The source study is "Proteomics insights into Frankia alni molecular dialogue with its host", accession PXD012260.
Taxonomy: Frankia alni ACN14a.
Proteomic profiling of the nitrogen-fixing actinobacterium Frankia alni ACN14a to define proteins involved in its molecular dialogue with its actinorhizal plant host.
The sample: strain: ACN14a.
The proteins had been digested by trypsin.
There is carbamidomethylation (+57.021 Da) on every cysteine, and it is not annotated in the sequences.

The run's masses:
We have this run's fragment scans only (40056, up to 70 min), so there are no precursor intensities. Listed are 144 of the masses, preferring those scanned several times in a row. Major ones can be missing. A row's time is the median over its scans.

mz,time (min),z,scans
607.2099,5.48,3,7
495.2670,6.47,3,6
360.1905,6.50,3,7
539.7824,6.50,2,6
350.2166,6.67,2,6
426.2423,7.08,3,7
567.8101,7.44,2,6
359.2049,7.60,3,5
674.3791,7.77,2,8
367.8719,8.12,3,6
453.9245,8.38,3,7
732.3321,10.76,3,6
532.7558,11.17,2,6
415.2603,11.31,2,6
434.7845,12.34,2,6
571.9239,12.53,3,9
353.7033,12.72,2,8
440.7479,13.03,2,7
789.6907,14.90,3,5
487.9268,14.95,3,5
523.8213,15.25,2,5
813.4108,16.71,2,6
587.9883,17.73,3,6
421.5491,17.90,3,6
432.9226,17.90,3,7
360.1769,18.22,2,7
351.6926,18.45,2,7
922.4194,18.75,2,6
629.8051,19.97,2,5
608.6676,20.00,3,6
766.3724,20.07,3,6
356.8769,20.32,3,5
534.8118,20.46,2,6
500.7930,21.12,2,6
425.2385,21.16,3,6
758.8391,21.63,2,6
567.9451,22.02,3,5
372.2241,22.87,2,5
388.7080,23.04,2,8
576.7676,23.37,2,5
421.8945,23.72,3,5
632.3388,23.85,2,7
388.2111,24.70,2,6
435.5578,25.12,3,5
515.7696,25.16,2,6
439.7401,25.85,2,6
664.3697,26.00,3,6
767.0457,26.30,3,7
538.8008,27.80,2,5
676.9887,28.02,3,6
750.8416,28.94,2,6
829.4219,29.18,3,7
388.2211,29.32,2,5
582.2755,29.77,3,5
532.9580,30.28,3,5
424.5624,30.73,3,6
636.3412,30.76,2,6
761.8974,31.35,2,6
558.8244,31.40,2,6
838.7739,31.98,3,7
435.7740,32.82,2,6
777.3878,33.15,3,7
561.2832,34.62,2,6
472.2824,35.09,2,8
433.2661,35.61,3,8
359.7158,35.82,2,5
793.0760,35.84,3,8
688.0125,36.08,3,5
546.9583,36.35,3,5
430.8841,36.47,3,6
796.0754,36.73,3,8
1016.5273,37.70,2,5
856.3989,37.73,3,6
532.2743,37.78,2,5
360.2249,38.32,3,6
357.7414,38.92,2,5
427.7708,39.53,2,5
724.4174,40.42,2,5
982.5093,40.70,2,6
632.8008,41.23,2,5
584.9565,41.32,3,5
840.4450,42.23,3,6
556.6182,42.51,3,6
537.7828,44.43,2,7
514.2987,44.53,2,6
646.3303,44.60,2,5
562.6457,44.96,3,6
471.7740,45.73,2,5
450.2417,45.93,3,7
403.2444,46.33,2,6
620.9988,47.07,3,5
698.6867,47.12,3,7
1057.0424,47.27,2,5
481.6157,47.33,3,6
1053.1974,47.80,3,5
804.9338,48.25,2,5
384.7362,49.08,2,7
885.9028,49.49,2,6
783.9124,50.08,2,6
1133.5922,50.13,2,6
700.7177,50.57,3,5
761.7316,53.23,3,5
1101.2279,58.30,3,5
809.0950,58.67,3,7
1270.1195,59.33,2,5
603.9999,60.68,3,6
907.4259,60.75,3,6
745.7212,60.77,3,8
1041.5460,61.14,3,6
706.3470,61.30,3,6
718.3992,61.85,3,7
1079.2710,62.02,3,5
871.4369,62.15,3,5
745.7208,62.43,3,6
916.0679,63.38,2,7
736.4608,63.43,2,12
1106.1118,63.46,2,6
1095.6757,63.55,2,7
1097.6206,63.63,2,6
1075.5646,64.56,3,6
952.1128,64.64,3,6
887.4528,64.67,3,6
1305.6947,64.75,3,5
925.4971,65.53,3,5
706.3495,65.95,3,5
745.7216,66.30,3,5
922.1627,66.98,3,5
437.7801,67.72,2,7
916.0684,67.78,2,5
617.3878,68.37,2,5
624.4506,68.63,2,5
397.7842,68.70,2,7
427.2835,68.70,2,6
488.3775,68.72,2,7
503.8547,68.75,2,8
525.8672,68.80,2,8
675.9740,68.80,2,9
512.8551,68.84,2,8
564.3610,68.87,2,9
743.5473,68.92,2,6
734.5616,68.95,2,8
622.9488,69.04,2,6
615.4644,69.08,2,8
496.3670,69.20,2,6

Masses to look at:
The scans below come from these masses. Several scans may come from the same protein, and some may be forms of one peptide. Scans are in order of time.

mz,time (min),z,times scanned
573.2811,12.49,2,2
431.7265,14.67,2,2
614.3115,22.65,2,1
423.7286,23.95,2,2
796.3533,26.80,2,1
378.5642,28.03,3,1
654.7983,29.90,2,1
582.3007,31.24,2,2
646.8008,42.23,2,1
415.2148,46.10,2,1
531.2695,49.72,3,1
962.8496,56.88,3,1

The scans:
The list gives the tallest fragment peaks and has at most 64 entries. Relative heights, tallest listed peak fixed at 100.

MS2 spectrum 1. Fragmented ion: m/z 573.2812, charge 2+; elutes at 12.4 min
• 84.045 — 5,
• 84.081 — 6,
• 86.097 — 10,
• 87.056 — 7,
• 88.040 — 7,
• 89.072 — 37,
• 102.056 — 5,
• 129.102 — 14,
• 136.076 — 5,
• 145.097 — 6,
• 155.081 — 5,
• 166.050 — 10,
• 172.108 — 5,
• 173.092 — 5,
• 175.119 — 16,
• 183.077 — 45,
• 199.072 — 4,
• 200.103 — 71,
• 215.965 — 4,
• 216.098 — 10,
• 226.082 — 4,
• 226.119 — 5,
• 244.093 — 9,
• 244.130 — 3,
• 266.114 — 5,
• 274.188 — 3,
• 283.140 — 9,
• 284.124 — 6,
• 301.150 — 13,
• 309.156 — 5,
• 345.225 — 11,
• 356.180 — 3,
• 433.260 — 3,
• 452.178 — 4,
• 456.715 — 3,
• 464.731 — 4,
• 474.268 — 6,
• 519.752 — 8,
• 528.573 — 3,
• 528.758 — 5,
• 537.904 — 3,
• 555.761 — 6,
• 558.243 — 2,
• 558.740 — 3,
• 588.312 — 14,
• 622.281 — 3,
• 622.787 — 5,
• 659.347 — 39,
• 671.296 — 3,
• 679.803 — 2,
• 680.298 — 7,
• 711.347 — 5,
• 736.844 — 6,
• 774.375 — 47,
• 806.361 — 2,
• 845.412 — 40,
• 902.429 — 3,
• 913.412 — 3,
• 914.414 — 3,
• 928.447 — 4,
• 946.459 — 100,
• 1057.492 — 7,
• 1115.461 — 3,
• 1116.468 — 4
Possible sequences: {"AQTADANEAVR": "99%"}
Protein: Cytochrome bc1 complex cytochrome c subunit (qcrC, Q0RFJ2)
Annotated peaks:
ion	m/z
y1	175.119
y2	274.188
y3	345.225
y4	474.268
y5	588.312
y6	659.347
y7	774.375
y8	845.412
y9	946.459
b2	200.103
b3	301.150
y9-18	928.447
y9-18^2	464.731
y10-17	1057.492
y10-18^2	528.758
b2-17	183.077
b3-18	283.140
b3-17	284.124
a2	172.108
int TA-28	145.097
int TA-18	155.081
int TA	173.092
int NE-28	216.098
int NE-18	226.082
int NE	244.093
imm E-18	84.045
imm N	87.056
imm D	88.040
imm E	102.056

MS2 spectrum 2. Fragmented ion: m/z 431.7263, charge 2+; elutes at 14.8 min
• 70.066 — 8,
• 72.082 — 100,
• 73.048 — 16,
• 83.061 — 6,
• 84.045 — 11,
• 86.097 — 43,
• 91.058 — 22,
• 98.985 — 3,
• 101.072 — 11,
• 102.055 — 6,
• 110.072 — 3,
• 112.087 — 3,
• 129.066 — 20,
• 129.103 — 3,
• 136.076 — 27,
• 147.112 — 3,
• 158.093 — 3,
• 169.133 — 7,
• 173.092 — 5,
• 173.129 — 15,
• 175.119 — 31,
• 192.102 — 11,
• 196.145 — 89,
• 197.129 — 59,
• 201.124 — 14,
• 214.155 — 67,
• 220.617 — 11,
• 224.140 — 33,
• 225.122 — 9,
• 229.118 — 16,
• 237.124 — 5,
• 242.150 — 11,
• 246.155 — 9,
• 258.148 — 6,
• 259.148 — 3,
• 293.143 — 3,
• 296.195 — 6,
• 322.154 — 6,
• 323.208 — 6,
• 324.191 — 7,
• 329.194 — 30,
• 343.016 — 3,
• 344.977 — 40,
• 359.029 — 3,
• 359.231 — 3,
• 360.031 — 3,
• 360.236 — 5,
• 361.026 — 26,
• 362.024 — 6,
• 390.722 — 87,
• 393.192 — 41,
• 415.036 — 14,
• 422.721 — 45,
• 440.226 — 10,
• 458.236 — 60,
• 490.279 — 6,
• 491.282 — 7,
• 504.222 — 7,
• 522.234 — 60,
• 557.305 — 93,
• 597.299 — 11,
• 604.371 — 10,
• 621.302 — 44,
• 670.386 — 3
Possible sequences: {"QIVEAM(+15.99)R": "99%"}
Protein: Cytochrome bc1 complex cytochrome c subunit (qcrC, Q0RFJ2)
Annotated peaks:
ion	m/z
y1	175.119
y2	322.154
y3	393.192
y4	522.234
y5	621.302
b2	242.150
y1-17	158.093
y3-64	329.194
y4-64	458.236
y4-18	504.222
y5-64	557.305
y6-64	670.386
b2-18	224.140
b2-17	225.122
b3-18	323.208
b3-17	324.191
a1	101.072
a2	214.155
precursor-18^2	422.721
imm V	72.082
imm E-18	84.045
imm L/I	86.097
imm E	102.055
imm R-17	112.087

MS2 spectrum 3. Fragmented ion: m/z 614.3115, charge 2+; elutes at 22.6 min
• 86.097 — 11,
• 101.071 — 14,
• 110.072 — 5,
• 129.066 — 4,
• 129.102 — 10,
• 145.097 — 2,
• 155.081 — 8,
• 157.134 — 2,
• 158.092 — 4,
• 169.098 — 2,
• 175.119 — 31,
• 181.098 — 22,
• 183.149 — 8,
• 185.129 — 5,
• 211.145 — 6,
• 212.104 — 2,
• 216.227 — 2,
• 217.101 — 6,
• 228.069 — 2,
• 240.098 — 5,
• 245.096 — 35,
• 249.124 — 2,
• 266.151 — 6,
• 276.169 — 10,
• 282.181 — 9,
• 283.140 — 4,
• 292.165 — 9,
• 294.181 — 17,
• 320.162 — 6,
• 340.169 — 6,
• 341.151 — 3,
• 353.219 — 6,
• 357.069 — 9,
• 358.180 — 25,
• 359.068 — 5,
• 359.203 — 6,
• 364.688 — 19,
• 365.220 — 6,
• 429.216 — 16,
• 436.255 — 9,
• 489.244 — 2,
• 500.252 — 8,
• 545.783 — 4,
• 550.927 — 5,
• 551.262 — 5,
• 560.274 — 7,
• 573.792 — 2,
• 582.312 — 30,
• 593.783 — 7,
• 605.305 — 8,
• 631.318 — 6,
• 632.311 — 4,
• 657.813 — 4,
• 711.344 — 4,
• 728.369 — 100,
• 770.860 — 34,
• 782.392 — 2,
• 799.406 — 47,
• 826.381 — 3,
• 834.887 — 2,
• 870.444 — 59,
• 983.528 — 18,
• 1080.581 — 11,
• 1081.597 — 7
Possible sequences: {"M(+15.99)PLAAPAAQADR": "99%"}
Protein: Cytochrome bc1 complex cytochrome c subunit (qcrC, Q0RFJ2)
Annotated peaks:
ion	m/z
y1	175.119
y4	489.244
y5	560.274
y6	631.318
y7	728.369
y7^2	364.688
y8	799.406
y9	870.444
y10	983.528
y11	1080.581
b2	245.096
b3	358.180
b4	429.216
b5	500.252
y1-17	158.092
y7-17	711.344
b2-64	181.098
b3-64	294.181
b3-18	340.169
b4-64	365.220
b5-64	436.255
a2	217.101
precursor-64^2	582.312
precursor-18^2	605.305
int LA-28	157.134
int AP	169.098
int PL-28	183.149
int LA	185.129
int PL	211.145
int PLA	282.181
int PLAA	353.219
imm L/I	86.097
imm Q	101.071

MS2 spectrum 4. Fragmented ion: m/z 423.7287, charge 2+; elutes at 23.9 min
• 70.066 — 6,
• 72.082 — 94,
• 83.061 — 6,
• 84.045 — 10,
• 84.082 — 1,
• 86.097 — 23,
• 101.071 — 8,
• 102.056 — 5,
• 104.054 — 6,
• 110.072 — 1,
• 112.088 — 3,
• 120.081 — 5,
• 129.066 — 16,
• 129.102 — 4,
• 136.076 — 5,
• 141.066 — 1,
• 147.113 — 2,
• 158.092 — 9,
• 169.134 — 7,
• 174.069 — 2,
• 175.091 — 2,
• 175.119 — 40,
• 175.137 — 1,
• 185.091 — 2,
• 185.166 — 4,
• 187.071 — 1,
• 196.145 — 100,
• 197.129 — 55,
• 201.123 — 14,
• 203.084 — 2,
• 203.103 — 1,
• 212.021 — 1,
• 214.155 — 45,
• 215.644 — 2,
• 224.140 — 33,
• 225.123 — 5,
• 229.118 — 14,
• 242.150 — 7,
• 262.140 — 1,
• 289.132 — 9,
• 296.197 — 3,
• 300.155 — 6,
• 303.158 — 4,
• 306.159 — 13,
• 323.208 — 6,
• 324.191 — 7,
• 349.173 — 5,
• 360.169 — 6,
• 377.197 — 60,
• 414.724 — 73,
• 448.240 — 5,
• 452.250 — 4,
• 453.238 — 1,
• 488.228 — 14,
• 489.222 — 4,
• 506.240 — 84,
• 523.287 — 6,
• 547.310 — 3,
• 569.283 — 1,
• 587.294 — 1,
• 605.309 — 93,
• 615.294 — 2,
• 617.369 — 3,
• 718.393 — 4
Against scan 2, this peptide measures about 16.00 Da lighter. Shared peaks include scan 2's b2 and y1. Moved by the same mass: that scan's y2 to 306.159, y3 to 377.197, y4 to 506.240, y5 to 605.309.
Possible sequences: {"QIVEAMR": "99%"}
Protein: Cytochrome bc1 complex cytochrome c subunit (qcrC, Q0RFJ2)
Annotated peaks:
ion	m/z
y1	175.119
y2	306.159
y3	377.197
y4	506.240
y5	605.309
y5^2	303.158
y6	718.393
b2	242.150
y1-17	158.092
y2-17	289.132
y3-17	360.169
y4-18	488.228
y5-18	587.294
b2-18	224.140
b2-17	225.123
b3-18	323.208
b3-17	324.191
b4-18	452.250
b4-17	453.238
b5-18	523.287
a1	101.071
a2	214.155
precursor-18^2	414.724
int AM-28	175.091
int VE-28	201.123
int AM	203.084
int VE	229.118
imm V	72.082
imm E-18	84.045
imm L/I	86.097
imm E	102.056
imm M	104.054
imm R-17	112.088
Probable co-eluting peptide: EGLVVSDK (2+, m/z 423.73): y1 147.113, b2 187.071, y2 262.140, b3 300.155, y3 349.173, y4 448.240, y5 547.310

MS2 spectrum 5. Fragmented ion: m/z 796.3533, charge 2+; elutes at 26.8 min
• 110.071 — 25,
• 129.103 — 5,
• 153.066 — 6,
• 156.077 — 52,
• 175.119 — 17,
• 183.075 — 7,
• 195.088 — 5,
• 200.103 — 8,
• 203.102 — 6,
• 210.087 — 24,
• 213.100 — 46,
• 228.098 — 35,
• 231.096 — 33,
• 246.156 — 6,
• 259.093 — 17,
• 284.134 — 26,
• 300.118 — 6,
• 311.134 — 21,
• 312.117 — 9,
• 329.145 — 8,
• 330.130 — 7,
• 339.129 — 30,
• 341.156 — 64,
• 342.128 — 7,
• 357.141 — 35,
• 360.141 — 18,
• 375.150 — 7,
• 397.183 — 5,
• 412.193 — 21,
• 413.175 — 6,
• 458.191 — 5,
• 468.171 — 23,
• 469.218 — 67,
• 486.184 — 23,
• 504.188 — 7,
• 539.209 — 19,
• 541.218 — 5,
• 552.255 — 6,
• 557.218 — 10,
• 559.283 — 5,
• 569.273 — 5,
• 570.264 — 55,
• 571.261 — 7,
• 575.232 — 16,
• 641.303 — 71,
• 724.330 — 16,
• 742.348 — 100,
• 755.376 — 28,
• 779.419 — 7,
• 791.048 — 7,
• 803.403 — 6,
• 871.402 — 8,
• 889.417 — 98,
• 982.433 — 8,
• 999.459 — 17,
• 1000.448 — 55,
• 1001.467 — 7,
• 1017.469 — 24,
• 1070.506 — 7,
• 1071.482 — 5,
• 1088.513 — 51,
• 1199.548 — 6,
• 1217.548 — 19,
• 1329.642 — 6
Possible sequences: {"GSTEEAQFTATGAGAGH": "99%"}
Protein: Isocitrate lyase (aceA, Q0RN85)
Annotated peaks:
ion	m/z
y1	156.077
y2	213.100
y3	284.134
y4	341.156
y5	412.193
y6	469.218
y7	570.264
y8	641.303
y9	742.348
y10	889.417
y11	1017.469
y12	1088.513
y13	1217.548
y15^2	724.330
b4	375.150
b5	504.188
b6	575.232
y2-18	195.088
y7-18	552.255
y10-18	871.402
y11-18	999.459
y11-17	1000.448
y12-18	1070.506
y12-17	1071.482
y13-18	1199.548
b3-18	228.098
b4-18	357.141
b5-18	486.184
b6-18	557.218
int AQ	200.103
int TE-28	203.102
int TE	231.096
int EE	259.093
int EAQ-18	311.134
int EEA-18	312.117
int EAQ	329.145
int EEA	330.130
int TEE-18	342.128
int TEE	360.141
int EEAQ	458.191
imm H	110.071

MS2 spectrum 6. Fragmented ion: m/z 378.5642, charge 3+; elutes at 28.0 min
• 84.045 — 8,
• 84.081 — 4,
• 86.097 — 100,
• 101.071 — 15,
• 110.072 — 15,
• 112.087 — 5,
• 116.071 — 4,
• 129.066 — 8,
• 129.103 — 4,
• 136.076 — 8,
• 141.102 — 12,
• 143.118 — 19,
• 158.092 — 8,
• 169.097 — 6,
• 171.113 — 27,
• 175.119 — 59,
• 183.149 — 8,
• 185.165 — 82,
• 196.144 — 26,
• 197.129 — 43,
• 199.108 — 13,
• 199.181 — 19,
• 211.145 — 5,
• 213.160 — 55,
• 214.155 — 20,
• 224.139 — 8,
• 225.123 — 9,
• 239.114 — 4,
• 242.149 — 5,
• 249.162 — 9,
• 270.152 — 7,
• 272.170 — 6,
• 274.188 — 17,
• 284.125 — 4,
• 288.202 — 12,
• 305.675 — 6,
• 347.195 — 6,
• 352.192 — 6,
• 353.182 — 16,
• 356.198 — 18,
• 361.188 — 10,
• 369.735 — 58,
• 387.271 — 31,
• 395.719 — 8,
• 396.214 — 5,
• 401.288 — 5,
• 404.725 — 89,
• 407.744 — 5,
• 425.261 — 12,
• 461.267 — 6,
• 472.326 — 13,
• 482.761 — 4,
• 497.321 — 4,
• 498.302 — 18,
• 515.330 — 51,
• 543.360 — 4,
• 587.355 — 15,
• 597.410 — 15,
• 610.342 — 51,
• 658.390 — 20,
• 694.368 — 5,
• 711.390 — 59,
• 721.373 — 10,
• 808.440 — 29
Possible sequences: {"VLIPTGQHIR": "99%"}
Protein: Isocitrate lyase (aceA, Q0RN85)
Annotated peaks:
ion	m/z
y1	175.119
y2	288.202
y3	425.261
y5	610.342
y5^2	305.675
y6	711.390
y6^2	356.198
y7	808.440
y7^2	404.725
y7^3	270.152
y8^2	461.267
b2	213.160
y1-17	158.092
y6-17	694.368
y6-18^2	347.195
y7-18^2	395.719
y7-17^2	396.214
a2	185.165
int PT-28	171.113
int IP-28	183.149
int PT	199.108
int IP	211.145
imm Q-17	84.045
imm L/I	86.097
imm Q	101.071
imm H	110.072
imm R-17	112.087

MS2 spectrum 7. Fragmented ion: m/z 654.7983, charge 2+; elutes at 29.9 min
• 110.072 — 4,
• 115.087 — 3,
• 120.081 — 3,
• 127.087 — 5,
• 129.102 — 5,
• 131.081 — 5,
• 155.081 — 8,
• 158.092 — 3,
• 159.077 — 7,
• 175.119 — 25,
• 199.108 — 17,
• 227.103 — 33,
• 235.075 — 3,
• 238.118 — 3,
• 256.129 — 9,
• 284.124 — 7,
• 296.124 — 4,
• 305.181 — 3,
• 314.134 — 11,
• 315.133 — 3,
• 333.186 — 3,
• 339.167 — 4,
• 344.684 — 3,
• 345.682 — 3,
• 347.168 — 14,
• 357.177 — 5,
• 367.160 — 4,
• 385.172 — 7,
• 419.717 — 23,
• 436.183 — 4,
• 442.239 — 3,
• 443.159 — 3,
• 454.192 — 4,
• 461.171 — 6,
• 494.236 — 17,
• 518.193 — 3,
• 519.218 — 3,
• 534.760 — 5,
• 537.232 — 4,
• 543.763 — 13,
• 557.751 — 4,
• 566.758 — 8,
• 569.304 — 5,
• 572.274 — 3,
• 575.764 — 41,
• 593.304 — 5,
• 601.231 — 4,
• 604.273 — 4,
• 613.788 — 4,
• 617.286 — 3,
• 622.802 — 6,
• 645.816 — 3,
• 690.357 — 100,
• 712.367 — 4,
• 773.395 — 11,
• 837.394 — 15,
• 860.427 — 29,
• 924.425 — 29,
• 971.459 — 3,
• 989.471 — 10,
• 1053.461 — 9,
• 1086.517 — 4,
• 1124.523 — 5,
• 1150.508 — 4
Possible sequences: {"TGPESM(+15.99)PVFGDR": "99%"}
Protein: Cytochrome bc1 complex cytochrome c subunit (qcrC, Q0RFJ2)
Annotated peaks:
ion	m/z
y1	175.119
y3	347.168
y4	494.236
y5	593.304
y6	690.357
y6^2	345.682
y7	837.394
y8	924.425
y9	1053.461
y10^2	575.764
y11^2	604.273
b2	159.077
b3	256.129
b4	385.172
y1-17	158.092
y7-64	773.395
y8-64	860.427
y9-64	989.471
y10-64	1086.517
y10-64^2	543.763
y10-18^2	566.758
y11-64^2	572.274
b3-18	238.118
b4-18	367.160
b5-18	454.192
b6-18	601.231
a2	131.081
a4	357.177
precursor-64^2	622.802
int GP-28	127.087
int GP	155.081
int PE-28	199.108
int PE	227.103
int SM(+15.99)	235.075
int GPE	284.124
int PES-18	296.124
int PES	314.134
int PESM(+15.99)	461.171
imm F	120.081

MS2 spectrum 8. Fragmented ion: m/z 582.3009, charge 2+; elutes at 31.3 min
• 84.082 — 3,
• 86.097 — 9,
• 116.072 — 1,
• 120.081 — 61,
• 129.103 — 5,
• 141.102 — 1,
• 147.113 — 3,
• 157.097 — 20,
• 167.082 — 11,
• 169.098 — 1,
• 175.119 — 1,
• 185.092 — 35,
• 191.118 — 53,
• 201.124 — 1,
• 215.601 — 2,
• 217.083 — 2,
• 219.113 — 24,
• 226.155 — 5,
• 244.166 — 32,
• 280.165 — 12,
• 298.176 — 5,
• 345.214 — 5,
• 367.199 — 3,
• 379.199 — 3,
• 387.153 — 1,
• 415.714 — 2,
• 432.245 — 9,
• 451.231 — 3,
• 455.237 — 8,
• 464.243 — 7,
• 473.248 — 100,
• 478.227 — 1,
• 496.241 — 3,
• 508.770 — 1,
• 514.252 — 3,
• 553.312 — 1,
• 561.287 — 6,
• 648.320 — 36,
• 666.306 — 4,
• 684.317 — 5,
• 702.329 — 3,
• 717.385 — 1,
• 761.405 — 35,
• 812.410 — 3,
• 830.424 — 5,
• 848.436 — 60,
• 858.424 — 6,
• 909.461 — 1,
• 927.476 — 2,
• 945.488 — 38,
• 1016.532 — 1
Possible sequences: {"FAPSLSESTPK": "99%"}
Protein: Cytochrome bc1 complex cytochrome c subunit (qcrC, Q0RFJ2)
Annotated peaks:
ion	m/z
y1	147.113
y2	244.166
y3	345.214
y4	432.245
y5	561.287
y6	648.320
y7	761.405
y8	848.436
y9	945.488
y9^2	473.248
y10	1016.532
y10^2	508.770
b2	219.113
y1-18	129.103
y2-18	226.155
y8-18	830.424
y8-18^2	415.714
y9-18	927.476
y9-18^2	464.243
a2	191.118
int AP-28	141.102
int PS-28	157.097
int PS-18	167.082
int AP	169.098
int PS	185.092
int SL	201.124
int SE	217.083
int PSL-18	280.165
int PSL	298.176
int PSLSE	514.252
imm K-17	84.082
imm L/I	86.097
imm F	120.081

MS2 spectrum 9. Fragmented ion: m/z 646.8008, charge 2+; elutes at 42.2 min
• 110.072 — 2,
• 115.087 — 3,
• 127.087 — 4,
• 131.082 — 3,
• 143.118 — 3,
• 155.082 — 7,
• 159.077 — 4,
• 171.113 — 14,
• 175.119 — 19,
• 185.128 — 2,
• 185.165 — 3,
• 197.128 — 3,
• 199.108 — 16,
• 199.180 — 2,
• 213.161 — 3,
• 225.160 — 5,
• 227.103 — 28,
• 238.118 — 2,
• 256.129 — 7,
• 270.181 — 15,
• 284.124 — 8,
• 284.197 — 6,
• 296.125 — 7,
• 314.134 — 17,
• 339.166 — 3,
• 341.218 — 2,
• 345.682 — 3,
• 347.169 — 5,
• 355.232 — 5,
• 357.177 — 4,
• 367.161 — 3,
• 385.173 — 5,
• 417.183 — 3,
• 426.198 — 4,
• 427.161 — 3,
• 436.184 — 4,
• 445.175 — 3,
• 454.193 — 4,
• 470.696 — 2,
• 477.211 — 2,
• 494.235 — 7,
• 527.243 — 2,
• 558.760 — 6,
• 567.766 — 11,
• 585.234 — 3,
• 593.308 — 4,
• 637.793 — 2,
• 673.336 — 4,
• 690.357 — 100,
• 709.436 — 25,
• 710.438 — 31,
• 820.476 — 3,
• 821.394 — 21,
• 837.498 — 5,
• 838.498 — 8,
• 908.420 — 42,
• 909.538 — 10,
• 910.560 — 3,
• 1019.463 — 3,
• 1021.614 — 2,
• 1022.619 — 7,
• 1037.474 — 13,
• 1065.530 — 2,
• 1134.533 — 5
Compared with scan 7, this peptide measures about 16.00 Da lighter. Shared peaks include that scan's b3, b4, y1, y3, y4, y5, y6 and y6^2. Moved by the same mass, divided by the ion's charge: that scan's y7 to 821.394, y8 to 908.420, y9 to 1037.474, y10^2 to 567.766.
Possible sequences: {"TGPESMPVFGDR": "99%"}
Protein: Cytochrome bc1 complex cytochrome c subunit (qcrC, Q0RFJ2)
Annotated peaks:
ion	m/z
y1	175.119
y3	347.169
y4	494.235
y5	593.308
y6	690.357
y6^2	345.682
y7	821.394
y8	908.420
y9	1037.474
y10	1134.533
y10^2	567.766
b2	159.077
b3	256.129
b4	385.173
y4-17	477.211
y6-17	673.336
y9-18	1019.463
y10-18^2	558.760
b3-18	238.118
b4-18	367.161
b5-18	454.193
b6-18	585.234
a2	131.082
a4	357.177
precursor-18^2	637.793
int GP-28	127.087
int GP	155.082
int PV	197.128
int PE-28	199.108
int PE	227.103
int GPE	284.124
int PES-18	296.125
int PES	314.134
int PESM	445.175
Probable co-eluting peptide: VAVIAQPAPVGLR (2+, m/z 645.90): b2 171.113, b3 270.181, y7 709.436, y8 837.498, y10 1021.614

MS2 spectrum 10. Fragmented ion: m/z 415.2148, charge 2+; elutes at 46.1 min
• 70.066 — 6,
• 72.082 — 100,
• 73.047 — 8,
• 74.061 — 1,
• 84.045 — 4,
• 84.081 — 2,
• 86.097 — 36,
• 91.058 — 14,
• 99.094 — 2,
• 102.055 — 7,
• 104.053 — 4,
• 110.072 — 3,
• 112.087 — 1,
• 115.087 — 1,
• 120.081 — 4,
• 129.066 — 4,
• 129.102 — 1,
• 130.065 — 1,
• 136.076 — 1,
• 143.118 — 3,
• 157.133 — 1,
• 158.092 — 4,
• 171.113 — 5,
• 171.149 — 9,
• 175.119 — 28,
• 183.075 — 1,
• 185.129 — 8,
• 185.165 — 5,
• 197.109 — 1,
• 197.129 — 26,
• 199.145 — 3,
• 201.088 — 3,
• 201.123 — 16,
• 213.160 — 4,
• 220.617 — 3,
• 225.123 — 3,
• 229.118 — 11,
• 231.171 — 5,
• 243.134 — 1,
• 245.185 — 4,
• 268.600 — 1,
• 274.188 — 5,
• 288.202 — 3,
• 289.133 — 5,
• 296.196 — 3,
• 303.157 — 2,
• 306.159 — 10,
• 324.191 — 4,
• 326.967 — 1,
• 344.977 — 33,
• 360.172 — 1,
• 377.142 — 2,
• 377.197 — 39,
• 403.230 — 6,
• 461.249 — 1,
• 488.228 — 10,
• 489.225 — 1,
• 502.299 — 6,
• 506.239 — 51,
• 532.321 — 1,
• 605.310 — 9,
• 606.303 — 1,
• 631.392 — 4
Against scan 4, the neutral mass is about 17.03 Da lighter. The peaks in common include that scan's y1, y2, y3, y4, y5 and y5^2. Moved by the same mass: that scan's b2 to 225.123.
Possible sequences: {"(-17.03)-QIVEAMR": "99%"}
Protein: Cytochrome bc1 complex cytochrome c subunit (qcrC, Q0RFJ2)
Annotated peaks:
ion	m/z
y1	175.119
y2	306.159
y3	377.197
y4	506.239
y5	605.310
y5^2	303.157
b2	225.123
b3	324.191
y1-17	158.092
y2-17	289.133
y3-17	360.172
y4-18	488.228
a1	84.045
a2	197.129
a3	296.196
int EA-18	183.075
int IV-28	185.165
int EA	201.088
int VE-28	201.123
int IV	213.160
int VE	229.118
imm V	72.082
imm L/I	86.097
imm E	102.055
imm M	104.053
imm R-17	112.087

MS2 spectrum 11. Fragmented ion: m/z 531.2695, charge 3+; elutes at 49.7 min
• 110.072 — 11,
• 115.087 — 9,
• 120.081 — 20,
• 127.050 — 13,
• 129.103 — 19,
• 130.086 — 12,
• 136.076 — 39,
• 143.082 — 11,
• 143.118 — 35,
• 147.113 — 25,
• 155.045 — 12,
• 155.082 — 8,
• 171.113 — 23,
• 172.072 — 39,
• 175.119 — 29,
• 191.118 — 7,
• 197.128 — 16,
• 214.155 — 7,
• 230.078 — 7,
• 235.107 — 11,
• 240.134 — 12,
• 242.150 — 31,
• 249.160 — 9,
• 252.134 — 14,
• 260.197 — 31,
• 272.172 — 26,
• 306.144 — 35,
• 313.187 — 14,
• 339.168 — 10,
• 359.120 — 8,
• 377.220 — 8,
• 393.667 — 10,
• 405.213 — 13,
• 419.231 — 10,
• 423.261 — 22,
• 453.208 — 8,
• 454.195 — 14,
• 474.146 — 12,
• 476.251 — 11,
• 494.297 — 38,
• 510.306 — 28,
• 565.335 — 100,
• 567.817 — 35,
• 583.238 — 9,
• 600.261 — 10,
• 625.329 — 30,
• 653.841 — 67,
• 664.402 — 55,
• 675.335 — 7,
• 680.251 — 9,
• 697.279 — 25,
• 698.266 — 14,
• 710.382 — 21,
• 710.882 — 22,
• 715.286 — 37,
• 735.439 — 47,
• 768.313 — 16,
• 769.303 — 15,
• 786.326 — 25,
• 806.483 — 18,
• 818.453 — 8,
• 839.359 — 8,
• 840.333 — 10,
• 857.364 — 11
Possible sequences: {"QLNDEDAAAVAAYIK": "99%"}
Protein: Cytochrome bc1 complex cytochrome c subunit (qcrC, Q0RFJ2)
Annotated peaks:
ion	m/z
y1	147.113
y2	260.197
y3	423.261
y4	494.297
y5	565.335
y6	664.402
y7	735.439
y8	806.483
b2	242.150
b5	600.261
b6	715.286
b7	786.326
b8	857.364
y1-18	129.103
y1-17	130.086
b3-17	339.168
b4-18	453.208
b4-17	454.195
b5-17	583.238
b6-18	697.279
b6-17	698.266
b7-18	768.313
b7-17	769.303
b8-18	839.359
b8-17	840.333
a2	214.155
int AA-28	115.087
int AA	143.082
int AV-28	143.118
int AV	171.113
int ND	230.078
int AY	235.107
int AAY	306.144
int AAAV	313.187
int NDE	359.120
int VAAY	405.213
int AAYI	419.231
int NDED	474.146
imm Y	136.076

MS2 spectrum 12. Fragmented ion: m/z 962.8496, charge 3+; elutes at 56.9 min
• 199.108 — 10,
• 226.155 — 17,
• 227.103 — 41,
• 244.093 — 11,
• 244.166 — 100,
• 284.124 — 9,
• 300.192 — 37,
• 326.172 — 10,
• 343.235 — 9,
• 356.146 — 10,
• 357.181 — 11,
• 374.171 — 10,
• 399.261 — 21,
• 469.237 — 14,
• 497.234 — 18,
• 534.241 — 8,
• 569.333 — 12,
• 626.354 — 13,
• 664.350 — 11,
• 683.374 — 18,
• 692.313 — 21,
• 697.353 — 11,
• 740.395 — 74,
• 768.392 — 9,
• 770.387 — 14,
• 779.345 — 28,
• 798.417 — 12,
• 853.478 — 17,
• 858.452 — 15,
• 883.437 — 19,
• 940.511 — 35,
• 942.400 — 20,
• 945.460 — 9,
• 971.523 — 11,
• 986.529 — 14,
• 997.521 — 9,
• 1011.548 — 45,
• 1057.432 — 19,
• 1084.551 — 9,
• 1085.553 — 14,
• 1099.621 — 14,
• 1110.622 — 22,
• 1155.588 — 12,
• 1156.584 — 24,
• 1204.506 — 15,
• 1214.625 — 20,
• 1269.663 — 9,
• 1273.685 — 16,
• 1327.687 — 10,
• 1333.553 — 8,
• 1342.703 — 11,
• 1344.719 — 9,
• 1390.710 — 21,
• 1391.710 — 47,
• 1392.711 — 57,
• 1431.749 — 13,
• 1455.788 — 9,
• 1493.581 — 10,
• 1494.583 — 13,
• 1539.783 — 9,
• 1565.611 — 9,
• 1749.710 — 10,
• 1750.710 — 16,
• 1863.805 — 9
Possible sequences: {"KPPIYSATQIDQLSAYVASLGGGPEVPK": "99%"}
Protein: Cytochrome bc1 complex cytochrome c subunit (qcrC, Q0RFJ2)
Annotated peaks:
ion	m/z
y2	244.166
y3	343.235
y5	569.333
y6	626.354
y7	683.374
y8	740.395
y9	853.478
y10	940.511
y11	1011.548
y12	1110.622
y13	1273.685
y14	1344.719
y15	1431.749
b2	226.155
b9	986.529
b10	1099.621
b12	1342.703
b13	1455.788
y14-17	1327.687
y14-17^2	664.350
int PE-28	199.108
int PE	227.103
int DQ	244.093
int GPE	284.124
int PEV	326.172

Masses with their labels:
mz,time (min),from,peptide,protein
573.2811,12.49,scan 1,AQTADANEAVR,qcrC
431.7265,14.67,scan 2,QIVEAM(+15.99)R,qcrC
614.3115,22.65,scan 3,M(+15.99)PLAAPAAQADR,qcrC
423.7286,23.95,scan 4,QIVEAMR,qcrC
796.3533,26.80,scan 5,GSTEEAQFTATGAGAGH,aceA
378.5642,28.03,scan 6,VLIPTGQHIR,aceA
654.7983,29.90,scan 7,TGPESM(+15.99)PVFGDR,qcrC
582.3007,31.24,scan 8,FAPSLSESTPK,qcrC
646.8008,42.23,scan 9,TGPESMPVFGDR,qcrC
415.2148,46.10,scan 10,(-17.03)-QIVEAMR,qcrC
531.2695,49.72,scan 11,QLNDEDAAAVAAYIK,qcrC
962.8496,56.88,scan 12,KPPIYSATQIDQLSAYVASLGGGPEVPK,qcrC

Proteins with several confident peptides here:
- Scans 1, 2, 3, 4, 7, 8, 9, 10, 11 and 12: 7 peptides of Cytochrome bc1 complex cytochrome c subunit (qcrC, Q0RFJ2). These scans cover residues 84-94, 138-177 and 217-261 of its 307 residues.
- Scans 5 and 6: 2 peptides of Isocitrate lyase (aceA, Q0RN85). These scans cover residues 236-245 and 458-474 of its 474 residues.